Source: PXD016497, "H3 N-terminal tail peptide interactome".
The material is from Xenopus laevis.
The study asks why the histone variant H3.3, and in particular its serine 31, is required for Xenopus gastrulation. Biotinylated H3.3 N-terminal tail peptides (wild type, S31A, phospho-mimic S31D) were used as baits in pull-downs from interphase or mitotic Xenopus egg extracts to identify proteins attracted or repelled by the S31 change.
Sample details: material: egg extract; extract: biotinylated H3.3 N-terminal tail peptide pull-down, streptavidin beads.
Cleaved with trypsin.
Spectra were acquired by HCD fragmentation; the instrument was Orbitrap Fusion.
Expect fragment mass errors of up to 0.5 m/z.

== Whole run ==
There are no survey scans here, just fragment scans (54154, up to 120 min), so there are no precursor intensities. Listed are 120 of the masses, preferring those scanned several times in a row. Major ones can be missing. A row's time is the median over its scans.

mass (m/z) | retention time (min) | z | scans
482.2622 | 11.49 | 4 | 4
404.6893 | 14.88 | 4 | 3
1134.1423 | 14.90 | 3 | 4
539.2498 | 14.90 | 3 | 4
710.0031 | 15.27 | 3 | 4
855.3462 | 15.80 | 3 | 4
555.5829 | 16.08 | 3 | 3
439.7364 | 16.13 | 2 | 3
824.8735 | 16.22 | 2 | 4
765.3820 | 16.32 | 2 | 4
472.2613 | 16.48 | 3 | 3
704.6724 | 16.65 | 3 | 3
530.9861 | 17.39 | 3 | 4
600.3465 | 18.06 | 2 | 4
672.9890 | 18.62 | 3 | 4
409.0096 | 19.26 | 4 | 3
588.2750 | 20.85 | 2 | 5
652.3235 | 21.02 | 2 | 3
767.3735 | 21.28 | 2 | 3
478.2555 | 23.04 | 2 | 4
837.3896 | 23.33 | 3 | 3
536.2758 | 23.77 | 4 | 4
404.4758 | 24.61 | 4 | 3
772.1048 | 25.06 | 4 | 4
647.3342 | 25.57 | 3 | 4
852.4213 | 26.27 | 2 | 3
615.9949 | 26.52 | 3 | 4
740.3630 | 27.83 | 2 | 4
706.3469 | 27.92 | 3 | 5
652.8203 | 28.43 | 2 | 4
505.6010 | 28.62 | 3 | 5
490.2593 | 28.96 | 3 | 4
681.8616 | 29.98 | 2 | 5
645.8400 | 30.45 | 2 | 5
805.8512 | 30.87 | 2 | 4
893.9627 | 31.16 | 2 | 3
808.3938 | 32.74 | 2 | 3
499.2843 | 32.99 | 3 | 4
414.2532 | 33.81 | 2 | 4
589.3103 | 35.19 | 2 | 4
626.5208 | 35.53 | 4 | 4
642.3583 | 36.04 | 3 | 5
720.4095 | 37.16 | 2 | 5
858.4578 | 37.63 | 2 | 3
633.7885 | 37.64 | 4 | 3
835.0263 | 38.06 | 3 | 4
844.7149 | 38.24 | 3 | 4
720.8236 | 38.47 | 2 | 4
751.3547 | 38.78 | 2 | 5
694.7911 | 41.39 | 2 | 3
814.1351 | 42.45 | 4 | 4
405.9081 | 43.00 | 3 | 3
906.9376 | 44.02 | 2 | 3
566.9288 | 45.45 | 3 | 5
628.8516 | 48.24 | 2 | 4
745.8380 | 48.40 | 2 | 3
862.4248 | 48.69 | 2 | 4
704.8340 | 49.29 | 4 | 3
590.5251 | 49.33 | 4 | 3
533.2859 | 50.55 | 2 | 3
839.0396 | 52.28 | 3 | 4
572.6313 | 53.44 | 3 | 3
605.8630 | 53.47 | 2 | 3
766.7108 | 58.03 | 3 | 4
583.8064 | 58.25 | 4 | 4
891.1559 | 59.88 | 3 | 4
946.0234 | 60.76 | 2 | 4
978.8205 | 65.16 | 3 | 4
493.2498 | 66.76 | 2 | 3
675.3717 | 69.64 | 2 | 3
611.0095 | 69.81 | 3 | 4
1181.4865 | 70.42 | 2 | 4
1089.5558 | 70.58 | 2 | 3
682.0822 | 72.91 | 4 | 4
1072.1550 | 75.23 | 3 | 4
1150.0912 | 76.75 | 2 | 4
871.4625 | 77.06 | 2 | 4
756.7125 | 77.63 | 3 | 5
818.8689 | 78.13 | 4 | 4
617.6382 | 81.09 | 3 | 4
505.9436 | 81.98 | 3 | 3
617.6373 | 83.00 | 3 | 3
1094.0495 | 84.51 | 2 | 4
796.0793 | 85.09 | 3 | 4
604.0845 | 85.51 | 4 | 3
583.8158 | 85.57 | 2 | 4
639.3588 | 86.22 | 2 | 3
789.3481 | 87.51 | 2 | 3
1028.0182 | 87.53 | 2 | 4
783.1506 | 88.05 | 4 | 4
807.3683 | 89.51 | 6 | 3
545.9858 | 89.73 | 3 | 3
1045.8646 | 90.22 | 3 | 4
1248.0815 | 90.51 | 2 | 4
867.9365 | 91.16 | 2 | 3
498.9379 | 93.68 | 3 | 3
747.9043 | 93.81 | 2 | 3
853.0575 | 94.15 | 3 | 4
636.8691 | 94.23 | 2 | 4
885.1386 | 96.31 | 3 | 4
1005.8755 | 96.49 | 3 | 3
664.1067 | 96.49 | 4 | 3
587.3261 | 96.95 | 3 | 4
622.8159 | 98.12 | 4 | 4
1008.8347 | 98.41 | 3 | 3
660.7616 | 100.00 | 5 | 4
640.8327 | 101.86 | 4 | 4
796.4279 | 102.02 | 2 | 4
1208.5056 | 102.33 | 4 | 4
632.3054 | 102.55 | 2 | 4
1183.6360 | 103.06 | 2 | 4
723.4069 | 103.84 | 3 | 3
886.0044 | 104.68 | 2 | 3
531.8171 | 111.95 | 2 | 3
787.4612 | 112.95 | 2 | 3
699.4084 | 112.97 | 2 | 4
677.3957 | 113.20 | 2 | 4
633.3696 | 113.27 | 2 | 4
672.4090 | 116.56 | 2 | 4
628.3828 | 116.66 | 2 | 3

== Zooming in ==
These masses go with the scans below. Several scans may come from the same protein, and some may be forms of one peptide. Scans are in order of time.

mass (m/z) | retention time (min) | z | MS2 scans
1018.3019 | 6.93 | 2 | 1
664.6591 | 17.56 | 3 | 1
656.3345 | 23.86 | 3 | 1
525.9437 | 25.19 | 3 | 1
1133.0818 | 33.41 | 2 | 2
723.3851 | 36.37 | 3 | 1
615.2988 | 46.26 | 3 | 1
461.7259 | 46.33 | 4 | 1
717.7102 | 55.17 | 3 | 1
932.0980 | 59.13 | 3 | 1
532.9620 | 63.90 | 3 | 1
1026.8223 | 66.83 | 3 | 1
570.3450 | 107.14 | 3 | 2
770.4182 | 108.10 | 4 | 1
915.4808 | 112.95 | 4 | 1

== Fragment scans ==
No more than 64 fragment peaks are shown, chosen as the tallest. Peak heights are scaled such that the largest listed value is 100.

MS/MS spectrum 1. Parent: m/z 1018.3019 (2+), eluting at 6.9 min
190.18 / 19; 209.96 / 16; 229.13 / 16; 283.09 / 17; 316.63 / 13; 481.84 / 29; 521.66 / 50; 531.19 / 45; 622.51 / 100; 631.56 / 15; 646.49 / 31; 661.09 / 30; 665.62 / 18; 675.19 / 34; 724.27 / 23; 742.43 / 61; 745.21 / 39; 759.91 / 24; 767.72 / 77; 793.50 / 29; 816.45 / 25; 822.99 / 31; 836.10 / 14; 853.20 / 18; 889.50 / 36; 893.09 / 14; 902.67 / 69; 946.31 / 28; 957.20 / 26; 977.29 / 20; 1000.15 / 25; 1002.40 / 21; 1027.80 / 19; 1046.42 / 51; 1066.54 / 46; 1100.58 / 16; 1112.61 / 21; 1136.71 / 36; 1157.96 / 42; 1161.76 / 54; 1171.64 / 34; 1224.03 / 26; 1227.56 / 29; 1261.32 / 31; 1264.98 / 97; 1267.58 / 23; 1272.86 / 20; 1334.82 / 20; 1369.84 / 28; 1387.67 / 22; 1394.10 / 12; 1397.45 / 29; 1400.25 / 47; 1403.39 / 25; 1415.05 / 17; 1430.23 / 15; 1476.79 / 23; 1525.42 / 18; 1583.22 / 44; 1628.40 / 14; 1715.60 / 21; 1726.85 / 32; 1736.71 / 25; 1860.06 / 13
Proposed peptide: unidentified

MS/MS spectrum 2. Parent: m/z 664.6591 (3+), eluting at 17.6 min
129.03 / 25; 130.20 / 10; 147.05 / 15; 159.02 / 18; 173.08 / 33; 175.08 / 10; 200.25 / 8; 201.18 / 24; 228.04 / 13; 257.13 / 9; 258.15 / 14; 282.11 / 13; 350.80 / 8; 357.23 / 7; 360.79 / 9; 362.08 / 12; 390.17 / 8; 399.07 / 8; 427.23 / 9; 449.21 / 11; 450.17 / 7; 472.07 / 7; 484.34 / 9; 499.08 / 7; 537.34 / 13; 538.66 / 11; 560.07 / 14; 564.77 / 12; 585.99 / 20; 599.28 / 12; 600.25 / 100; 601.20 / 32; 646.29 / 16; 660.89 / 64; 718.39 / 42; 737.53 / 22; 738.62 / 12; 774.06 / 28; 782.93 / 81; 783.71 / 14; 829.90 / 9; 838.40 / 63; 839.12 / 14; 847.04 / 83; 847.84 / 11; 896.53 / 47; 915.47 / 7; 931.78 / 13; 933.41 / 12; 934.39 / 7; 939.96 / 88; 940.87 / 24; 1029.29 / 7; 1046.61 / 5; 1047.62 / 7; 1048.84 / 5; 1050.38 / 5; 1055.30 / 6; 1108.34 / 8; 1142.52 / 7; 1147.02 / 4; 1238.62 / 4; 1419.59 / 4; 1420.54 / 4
Proposed peptide: LSVQEDGRQEINSSSSQK, probability 99%
Explained peaks: 147.05 -> y1, 173.08 -> a2, 201.18 -> b2, 257.13 -> y2-H2O, 258.15 -> y2-NH3, 282.11 -> b3-H2O, 362.08 -> y3, 449.21 -> y4, 660.89 -> y12++, 718.39 -> y13++, 737.53 -> y7, 738.62 -> y7 M+1, 774.06 -> y14-H2O++, 782.93 -> y14++, 847.04 -> y15++, 896.53 -> y16++, 939.96 -> y17++, 1142.52 -> b10, 1238.62 -> b11-NH3

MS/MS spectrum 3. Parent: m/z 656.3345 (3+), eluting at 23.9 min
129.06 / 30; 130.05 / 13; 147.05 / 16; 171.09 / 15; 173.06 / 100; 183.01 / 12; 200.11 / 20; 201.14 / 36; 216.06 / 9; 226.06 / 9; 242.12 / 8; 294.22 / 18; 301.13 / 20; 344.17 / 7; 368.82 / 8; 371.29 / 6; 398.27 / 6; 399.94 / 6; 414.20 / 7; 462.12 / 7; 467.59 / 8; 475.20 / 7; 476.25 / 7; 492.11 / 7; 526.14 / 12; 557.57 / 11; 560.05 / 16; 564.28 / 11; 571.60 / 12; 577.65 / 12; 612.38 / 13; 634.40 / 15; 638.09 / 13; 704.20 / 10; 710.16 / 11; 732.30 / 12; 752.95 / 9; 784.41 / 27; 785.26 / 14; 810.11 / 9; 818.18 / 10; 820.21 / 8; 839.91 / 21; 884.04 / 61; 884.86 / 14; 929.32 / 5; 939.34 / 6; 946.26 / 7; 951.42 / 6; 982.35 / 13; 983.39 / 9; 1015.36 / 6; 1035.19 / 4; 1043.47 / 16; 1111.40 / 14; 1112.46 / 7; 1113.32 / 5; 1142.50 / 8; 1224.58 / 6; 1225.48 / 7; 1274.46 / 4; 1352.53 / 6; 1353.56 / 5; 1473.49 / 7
Proposed peptide: TVAQSQQLETSTQRDFK, probability 99%
Explained peaks: 129.06 -> y1-H2O, 147.05 -> y1, 173.06 -> a2, 183.01 -> b2-H2O, 201.14 -> b2, 294.22 -> y2, 371.29 -> y9+++, 492.11 -> y8++, 638.09 -> b12++, 784.41 -> y13++, 884.04 -> y15++, 982.35 -> y8, 983.39 -> y8 M+1, 1111.40 -> y9, 1112.46 -> y9 M+1, 1224.58 -> y10, 1274.46 -> b12, 1352.53 -> y11, 1353.56 -> y11 M+1

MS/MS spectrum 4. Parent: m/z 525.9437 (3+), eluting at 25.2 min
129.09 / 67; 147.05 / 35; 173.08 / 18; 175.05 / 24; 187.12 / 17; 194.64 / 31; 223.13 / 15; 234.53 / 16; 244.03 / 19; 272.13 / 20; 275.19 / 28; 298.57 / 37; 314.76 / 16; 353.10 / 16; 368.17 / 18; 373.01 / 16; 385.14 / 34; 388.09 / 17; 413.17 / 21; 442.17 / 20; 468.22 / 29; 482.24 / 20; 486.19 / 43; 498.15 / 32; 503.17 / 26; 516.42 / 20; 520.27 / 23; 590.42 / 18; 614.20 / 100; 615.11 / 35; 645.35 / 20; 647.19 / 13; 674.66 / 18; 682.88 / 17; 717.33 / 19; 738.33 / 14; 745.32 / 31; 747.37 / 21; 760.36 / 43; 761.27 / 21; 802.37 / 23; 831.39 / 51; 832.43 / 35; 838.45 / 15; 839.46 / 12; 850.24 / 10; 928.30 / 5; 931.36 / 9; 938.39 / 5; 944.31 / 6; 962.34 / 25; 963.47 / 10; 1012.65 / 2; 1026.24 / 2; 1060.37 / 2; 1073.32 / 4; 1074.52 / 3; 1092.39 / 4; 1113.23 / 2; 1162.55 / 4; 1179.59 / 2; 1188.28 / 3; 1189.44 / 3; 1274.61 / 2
Proposed peptide: RDLTQMADEQLKK, probability 99%
Explained peaks: 129.09 -> a1 or y1-H2O, 147.05 -> y1, 194.64 -> y3++, 244.03 -> a2, 272.13 -> b2, 275.19 -> y2, 368.17 -> b3-NH3, 373.01 -> b6++, 385.14 -> b3, 388.09 -> y3, 468.22 -> b4-H2O, 482.24 -> y8++, 486.19 -> b4, 516.42 -> y4, 520.27 -> parent-H2O+++, 614.20 -> b5, 615.11 -> b5 M+1, 645.35 -> y5, 745.32 -> b6, 760.36 -> y6, 761.27 -> y6 M+1, 831.39 -> y7, 832.43 -> y7 M+1, 931.36 -> b8, 962.34 -> y8, 963.47 -> y8 M+1, 1060.37 -> b9

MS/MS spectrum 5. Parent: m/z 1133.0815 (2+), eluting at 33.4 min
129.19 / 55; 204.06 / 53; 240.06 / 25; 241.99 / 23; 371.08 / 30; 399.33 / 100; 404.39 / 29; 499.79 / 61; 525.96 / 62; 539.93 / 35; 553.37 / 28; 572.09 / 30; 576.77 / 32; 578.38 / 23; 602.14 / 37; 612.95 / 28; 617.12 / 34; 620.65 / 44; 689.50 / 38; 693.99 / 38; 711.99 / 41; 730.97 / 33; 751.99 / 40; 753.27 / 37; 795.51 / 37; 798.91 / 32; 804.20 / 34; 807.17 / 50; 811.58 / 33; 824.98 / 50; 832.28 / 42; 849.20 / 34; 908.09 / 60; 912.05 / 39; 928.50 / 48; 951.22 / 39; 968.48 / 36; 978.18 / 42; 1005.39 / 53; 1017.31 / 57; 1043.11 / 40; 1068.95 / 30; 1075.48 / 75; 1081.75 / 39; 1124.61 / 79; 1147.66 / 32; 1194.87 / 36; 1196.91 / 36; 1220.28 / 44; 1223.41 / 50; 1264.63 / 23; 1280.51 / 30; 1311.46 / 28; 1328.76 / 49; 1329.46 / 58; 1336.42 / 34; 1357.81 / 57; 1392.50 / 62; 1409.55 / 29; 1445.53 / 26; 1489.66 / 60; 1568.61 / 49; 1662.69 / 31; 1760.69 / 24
Proposed peptide: LKEINVGSNSTSTSASPSTLSGK, probability 90%
Explained peaks: 204.06 -> y2, 241.99 -> b2, 371.08 -> b3, 404.39 -> y4, 572.09 -> b11++, 689.50 -> y7, 1223.41 -> y13, 1489.66 -> b15, 1568.61 -> y17, 1760.69 -> b18

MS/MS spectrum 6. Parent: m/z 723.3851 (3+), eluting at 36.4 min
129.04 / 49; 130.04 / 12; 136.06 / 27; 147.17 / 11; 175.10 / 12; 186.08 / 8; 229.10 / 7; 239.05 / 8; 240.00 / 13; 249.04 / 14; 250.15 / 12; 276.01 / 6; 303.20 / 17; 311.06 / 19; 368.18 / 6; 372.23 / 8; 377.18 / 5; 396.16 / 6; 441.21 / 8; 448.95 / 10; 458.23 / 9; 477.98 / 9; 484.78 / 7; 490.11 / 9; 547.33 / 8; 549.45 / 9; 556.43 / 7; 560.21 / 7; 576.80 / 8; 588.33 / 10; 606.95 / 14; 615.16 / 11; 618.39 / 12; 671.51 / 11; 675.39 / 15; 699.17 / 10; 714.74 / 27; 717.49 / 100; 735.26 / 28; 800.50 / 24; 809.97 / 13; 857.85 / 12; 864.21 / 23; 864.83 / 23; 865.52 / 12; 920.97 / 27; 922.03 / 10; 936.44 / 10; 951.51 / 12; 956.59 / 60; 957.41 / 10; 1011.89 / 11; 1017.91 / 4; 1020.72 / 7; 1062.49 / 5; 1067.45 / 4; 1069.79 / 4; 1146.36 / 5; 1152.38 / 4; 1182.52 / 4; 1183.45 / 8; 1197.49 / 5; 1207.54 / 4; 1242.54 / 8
Proposed peptide: QQALEEEQARLQALKEQR, probability 99%
Explained peaks: 129.04 -> b2++, 175.10 -> y1, 229.10 -> a2, 239.05 -> b2-H2O, 303.20 -> y2, 311.06 -> b3-NH3, 441.21 -> b4, 560.21 -> y4, 576.80 -> y14+++, 606.95 -> y10++, 699.17 -> b6, 717.49 -> parent-H2O+++, 735.26 -> y12++, 864.83 -> y14++, 920.97 -> y15++, 956.59 -> y16++ or b8, 1020.72 -> y17++, 1183.45 -> b10

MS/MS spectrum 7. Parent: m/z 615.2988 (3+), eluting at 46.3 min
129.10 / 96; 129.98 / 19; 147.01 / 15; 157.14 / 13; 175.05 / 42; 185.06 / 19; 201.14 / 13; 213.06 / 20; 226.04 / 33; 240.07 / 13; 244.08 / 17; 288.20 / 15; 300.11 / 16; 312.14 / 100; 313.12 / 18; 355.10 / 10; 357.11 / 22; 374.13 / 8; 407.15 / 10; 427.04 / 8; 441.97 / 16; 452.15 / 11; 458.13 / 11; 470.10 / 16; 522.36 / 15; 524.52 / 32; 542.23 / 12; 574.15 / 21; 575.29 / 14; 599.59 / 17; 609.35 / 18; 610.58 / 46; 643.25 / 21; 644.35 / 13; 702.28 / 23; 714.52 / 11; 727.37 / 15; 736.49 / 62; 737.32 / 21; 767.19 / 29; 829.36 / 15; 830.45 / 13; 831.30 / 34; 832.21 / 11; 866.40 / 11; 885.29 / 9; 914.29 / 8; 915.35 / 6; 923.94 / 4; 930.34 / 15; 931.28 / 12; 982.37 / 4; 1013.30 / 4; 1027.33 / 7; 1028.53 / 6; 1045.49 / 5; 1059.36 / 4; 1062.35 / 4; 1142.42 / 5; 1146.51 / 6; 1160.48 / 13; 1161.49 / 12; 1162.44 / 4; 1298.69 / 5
Proposed peptide: (+42.01)-SDKPDLSEVEKFDHR, probability 99%
Explained peaks: 175.05 -> y1, 312.14 -> y2, 355.10 -> b3-H2O, 427.04 -> y3, 452.15 -> b4-H2O, 458.13 -> b8++, 470.10 -> b4, 574.15 -> y4, 609.35 -> parent-H2O+++, 702.28 -> y5, 727.37 -> y12-H2O++, 736.49 -> y12++, 767.19 -> b13++ or b7-H2O, 831.30 -> y6, 832.21 -> y6 M+1, 914.29 -> b8, 930.34 -> y7, 1013.30 -> b9, 1059.36 -> y8, 1142.42 -> b10, 1146.51 -> y9

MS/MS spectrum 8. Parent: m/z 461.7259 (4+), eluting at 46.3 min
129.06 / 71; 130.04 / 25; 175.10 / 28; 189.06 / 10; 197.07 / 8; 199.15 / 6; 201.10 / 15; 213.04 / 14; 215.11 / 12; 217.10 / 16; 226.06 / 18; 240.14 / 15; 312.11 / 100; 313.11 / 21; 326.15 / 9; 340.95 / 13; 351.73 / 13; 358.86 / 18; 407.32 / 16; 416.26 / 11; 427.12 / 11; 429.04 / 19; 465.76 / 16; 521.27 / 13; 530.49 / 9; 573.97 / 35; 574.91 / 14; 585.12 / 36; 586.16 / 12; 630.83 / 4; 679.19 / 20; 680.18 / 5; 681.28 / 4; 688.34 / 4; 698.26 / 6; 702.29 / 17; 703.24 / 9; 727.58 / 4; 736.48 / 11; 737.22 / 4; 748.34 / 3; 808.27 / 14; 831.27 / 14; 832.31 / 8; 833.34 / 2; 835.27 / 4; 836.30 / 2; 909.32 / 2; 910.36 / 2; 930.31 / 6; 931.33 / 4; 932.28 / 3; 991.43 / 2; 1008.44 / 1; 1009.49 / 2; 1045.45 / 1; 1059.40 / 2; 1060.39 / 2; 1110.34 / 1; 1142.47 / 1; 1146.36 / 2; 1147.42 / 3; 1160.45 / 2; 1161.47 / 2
The same neutral mass as scan 7, at another charge and at about the same time. The peaks in common include scan 7's y2, y3, y5, y6, y7, y8, y9 and y12++.
Proposed peptide: (+42.01)-SDKPDLSEVEKFDHR, probability 99%
Explained peaks: 175.10 -> y1, 217.10 -> a2, 312.11 -> y2, 351.73 -> y5++, 416.26 -> y6++, 427.12 -> y3, 465.76 -> y7++, 521.27 -> y8-H2O++, 530.49 -> y8++, 573.97 -> y9++ or y4, 585.12 -> b5, 586.16 -> b5 M+1, 698.26 -> b6, 702.29 -> y5, 703.24 -> y5 M+1, 736.48 -> y12++, 831.27 -> y6, 832.31 -> y6 M+1, 835.27 -> b14++, 930.31 -> y7, 931.33 -> y7 M+1, 1059.40 -> y8, 1142.47 -> b10, 1146.36 -> y9

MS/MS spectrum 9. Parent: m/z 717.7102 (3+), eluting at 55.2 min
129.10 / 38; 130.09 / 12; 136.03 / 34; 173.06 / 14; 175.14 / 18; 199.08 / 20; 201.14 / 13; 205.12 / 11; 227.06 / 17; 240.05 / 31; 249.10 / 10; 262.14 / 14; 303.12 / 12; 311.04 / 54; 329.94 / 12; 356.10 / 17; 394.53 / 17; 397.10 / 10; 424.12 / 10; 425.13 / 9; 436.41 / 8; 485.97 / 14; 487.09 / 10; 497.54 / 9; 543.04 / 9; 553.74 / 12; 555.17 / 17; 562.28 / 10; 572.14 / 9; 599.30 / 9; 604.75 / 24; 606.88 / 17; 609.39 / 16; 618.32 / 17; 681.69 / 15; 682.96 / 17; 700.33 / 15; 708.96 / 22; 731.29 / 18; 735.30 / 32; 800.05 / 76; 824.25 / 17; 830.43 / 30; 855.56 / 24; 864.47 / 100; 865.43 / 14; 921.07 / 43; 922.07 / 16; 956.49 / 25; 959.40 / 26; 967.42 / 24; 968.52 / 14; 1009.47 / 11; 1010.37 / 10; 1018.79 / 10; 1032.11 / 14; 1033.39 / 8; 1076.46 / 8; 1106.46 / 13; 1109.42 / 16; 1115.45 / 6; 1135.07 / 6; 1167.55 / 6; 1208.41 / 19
Relative to scan 6, the neutral mass is about 17.02 Da lighter. Shared peaks include that scan's y1, y2, y10++, y12++, y14++ and y15++. Moved by the same mass: that scan's b4 to 424.12.
Proposed peptide: (-17.03)-QQALEEEQARLQALKEQR, probability 99%
Explained peaks: 175.14 -> y1, 240.05 -> b2, 303.12 -> y2, 311.04 -> b3, 424.12 -> b4, 606.88 -> y10++, 735.30 -> y12++, 800.05 -> y13++, 855.56 -> y14-H2O++ or y7-NH3, 864.47 -> y14++, 921.07 -> y15++, 956.49 -> y16++

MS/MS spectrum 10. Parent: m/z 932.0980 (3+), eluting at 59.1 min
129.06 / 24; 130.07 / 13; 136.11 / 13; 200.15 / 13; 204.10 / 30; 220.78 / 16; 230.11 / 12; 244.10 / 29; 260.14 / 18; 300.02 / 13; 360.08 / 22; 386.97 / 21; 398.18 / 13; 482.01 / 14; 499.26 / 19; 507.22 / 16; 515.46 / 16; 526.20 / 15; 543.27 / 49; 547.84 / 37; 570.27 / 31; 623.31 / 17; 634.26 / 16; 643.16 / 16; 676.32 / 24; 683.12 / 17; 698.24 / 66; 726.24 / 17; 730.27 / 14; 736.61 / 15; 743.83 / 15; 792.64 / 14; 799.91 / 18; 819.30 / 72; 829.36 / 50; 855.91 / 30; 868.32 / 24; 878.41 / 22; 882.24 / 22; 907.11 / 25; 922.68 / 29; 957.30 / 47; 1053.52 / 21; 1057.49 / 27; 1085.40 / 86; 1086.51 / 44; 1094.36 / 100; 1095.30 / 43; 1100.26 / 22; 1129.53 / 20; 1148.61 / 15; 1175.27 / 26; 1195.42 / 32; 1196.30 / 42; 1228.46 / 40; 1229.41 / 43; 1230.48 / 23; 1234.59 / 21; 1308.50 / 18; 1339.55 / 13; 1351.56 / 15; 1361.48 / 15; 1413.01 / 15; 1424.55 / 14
Proposed peptide: RQITAQMQQPDSSQTPDMEDFGVGK, probability 99%
Explained peaks: 129.06 -> a1, 204.10 -> y2, 360.08 -> y4, 398.18 -> b3, 499.26 -> b4 or y9++, 507.22 -> y5, 543.27 -> b9++, 547.84 -> y10++, 570.27 -> b5, 698.24 -> b6, 736.61 -> b13++, 829.36 -> b7, 882.24 -> y8, 957.30 -> b8 or b17++, 1057.49 -> a9, 1085.40 -> b9, 1086.51 -> b9 M+1, 1094.36 -> y10, 1095.30 -> y10 M+1, 1148.61 -> y21++, 1195.42 -> y11

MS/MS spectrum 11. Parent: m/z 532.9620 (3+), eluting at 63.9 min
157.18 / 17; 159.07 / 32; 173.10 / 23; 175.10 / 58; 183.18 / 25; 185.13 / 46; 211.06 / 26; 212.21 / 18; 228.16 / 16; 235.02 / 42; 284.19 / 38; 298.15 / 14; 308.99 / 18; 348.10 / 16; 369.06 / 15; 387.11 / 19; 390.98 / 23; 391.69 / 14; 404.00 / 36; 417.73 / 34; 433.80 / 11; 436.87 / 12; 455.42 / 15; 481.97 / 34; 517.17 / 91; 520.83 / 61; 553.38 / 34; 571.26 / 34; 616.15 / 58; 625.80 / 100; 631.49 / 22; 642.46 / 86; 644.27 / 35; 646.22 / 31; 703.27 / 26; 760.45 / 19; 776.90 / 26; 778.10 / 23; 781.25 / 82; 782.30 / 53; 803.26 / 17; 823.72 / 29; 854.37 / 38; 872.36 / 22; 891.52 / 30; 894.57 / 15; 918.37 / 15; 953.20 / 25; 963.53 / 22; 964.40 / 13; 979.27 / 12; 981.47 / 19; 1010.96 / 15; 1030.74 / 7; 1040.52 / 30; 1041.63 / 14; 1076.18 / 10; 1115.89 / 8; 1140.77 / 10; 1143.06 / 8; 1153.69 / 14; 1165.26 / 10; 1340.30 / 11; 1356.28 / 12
Proposed peptide: IARPDLDLSVINDR, probability 95%
Explained peaks: 157.18 -> a2 or y1-H2O, 175.10 -> y1, 185.13 -> b2, 387.11 -> y3-NH3, 390.98 -> b7++, 404.00 -> y3, 517.17 -> y4, 553.38 -> b5, 616.15 -> y5, 703.27 -> y6, 781.25 -> b7, 782.30 -> b7 M+1, 894.57 -> b8, 963.53 -> b9-H2O, 964.40 -> b9-H2O M+1, 981.47 -> b9

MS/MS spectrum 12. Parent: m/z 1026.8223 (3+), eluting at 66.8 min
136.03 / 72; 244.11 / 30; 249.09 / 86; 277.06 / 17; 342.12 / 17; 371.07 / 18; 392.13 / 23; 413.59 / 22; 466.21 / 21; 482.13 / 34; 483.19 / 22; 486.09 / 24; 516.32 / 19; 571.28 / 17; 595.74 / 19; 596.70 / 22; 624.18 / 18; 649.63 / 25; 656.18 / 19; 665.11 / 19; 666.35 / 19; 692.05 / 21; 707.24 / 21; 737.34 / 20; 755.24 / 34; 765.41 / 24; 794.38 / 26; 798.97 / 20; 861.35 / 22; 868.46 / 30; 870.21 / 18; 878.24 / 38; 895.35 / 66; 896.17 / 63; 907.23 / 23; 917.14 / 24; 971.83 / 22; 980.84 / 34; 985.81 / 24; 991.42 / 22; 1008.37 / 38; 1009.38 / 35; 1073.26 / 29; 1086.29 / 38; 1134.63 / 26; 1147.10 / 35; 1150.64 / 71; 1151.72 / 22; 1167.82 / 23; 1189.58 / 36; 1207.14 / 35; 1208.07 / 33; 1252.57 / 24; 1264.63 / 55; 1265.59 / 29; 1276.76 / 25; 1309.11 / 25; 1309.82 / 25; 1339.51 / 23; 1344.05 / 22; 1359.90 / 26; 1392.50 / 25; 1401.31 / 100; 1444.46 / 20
Proposed peptide: YIDSADLEQETLQEEPVRYHEAWQK selected as M+1, probability 90%
Explained peaks: 136.03 -> Imm-Y, 249.09 -> a2, 277.06 -> b2, 392.13 -> b3, 665.11 -> b6, 907.23 -> y14++ or b8, 980.84 -> b17++, 1086.29 -> y17++, 1150.64 -> y18++, 1207.14 -> y19++, 1264.63 -> y20++, 1309.11 -> b22++, 1344.05 -> y22++, 1401.31 -> y23++

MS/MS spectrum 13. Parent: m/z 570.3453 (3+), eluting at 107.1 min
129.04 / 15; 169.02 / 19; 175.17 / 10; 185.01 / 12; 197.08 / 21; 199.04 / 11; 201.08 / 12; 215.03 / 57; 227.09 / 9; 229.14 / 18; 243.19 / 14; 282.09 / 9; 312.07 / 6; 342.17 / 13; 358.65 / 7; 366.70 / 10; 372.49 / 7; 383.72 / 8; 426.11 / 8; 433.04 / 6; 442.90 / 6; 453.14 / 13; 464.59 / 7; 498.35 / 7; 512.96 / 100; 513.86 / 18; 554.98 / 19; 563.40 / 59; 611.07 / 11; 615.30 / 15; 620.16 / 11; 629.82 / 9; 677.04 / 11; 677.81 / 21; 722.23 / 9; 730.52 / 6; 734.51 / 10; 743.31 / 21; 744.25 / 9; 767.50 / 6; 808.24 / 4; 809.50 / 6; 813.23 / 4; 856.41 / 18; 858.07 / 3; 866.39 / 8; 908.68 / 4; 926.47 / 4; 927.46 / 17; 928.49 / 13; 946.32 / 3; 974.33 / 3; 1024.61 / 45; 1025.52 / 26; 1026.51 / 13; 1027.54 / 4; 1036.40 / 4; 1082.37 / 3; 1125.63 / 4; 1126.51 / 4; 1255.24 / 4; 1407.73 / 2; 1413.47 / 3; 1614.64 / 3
Proposed peptide: ELLDLTPAIKDIVLR, probability 99%
Explained peaks: 175.17 -> y1, 215.03 -> a2, 243.19 -> b2, 342.17 -> y9+++, 372.49 -> y6++, 453.14 -> b4-H2O, 464.59 -> y8++, 512.96 -> y9++, 563.40 -> y10++, 611.07 -> y11-H2O++, 615.30 -> y5, 620.16 -> y11++, 677.81 -> y12++, 743.31 -> y6, 744.25 -> y6 M+1, 856.41 -> y7, 927.46 -> y8, 928.49 -> y8 M+1, 1024.61 -> y9, 1025.52 -> y9 M+1, 1125.63 -> y10

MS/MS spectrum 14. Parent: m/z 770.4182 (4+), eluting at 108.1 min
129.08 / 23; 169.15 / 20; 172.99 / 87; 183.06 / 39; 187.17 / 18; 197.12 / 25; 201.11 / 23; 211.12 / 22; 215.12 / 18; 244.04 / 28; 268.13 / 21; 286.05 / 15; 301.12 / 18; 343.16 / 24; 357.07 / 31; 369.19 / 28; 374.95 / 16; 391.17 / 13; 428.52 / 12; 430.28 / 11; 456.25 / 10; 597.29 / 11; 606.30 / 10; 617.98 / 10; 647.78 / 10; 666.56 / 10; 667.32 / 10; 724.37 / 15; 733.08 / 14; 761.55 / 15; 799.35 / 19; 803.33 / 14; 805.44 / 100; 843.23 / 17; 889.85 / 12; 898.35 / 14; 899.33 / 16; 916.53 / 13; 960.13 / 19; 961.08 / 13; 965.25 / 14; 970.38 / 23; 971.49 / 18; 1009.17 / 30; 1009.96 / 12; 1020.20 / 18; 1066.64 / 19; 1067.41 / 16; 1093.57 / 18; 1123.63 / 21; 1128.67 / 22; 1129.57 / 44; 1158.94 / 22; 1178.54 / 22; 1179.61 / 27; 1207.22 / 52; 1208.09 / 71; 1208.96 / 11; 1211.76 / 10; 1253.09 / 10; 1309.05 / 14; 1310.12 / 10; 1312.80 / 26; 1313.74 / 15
Proposed peptide: ITAAVPLPALDGSIFTKEDLQSTLLDGHR, probability 99%
Explained peaks: 187.17 -> a2, 197.12 -> b2-H2O, 215.12 -> b2, 268.13 -> b3-H2O, 286.05 -> b3, 357.07 -> b4, 369.19 -> y3, 456.25 -> b5, 597.29 -> y5, 666.56 -> b7, 805.44 -> y22+++, 898.35 -> y8, 970.38 -> b19++, 1009.17 -> y18++, 1066.64 -> y19++, 1158.94 -> y21++, 1207.22 -> y22++

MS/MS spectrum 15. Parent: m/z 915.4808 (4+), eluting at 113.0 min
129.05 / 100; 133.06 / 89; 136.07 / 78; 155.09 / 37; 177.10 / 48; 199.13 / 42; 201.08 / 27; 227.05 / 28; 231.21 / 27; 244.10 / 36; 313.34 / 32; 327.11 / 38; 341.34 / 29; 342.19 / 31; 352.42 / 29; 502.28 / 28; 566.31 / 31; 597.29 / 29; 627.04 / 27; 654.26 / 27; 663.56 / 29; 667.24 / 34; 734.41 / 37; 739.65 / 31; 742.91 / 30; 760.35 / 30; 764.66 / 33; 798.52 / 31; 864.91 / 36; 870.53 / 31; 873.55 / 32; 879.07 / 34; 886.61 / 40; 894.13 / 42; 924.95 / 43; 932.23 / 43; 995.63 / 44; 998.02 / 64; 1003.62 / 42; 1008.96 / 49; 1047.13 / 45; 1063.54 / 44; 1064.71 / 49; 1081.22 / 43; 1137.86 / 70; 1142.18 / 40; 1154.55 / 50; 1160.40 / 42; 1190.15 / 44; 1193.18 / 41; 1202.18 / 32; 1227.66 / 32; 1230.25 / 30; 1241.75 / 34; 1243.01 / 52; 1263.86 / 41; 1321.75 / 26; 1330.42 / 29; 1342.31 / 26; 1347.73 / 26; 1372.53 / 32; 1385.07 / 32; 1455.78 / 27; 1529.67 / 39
Proposed peptide: none found

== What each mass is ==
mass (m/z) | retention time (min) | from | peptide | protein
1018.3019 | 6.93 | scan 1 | no label | -
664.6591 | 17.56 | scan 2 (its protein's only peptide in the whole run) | LSVQEDGRQEINSSSSQK | dtx3l.L (rests on one peptide)
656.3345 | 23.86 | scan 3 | TVAQSQQLETSTQRDFK | rfc3.L
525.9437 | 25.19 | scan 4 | RDLTQMADEQLKK | naa10.S
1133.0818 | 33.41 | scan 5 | LKEINVGSNSTSTSASPSTLSGK | picalml.L
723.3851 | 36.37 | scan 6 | QQALEEEQARLQALKEQR | picalml.L
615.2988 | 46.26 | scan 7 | (+42.01)-SDKPDLSEVEKFDHR | Uncharacterized protein (A0A974H7I9)
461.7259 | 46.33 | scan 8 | (+42.01)-SDKPDLSEVEKFDHR | Uncharacterized protein (A0A974H7I9)
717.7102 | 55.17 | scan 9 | (-17.03)-QQALEEEQARLQALKEQR | picalml.L
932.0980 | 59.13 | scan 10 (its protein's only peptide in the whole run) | RQITAQMQQPDSSQTPDMEDFGVGK | pole.L (rests on one peptide)
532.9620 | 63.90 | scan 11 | IARPDLDLSVINDR | haus8
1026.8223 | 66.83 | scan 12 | YIDSADLEQETLQEEPVRYHEAWQK selected as M+1 | ctps1-a (or a close relative)
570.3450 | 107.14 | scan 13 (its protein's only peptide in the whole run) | ELLDLTPAIKDIVLR | ufl1.L (rests on one peptide)
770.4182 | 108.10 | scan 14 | ITAAVPLPALDGSIFTKEDLQSTLLDGHR | haus8
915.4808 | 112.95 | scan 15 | no label | -

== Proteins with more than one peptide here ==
- Scans 5, 6 and 9: 2 peptides of Phosphatidylinositol-binding clathrin assembly protein (picalml.L, A0A8J1LHX3). These scans cover residues 325-365 of its 664 residues.
- Scans 11 and 14: 2 peptides of HAUS augmin-like complex subunit 8 (haus8, Q0IHJ3). These scans cover residues 85-127 of its 367 residues.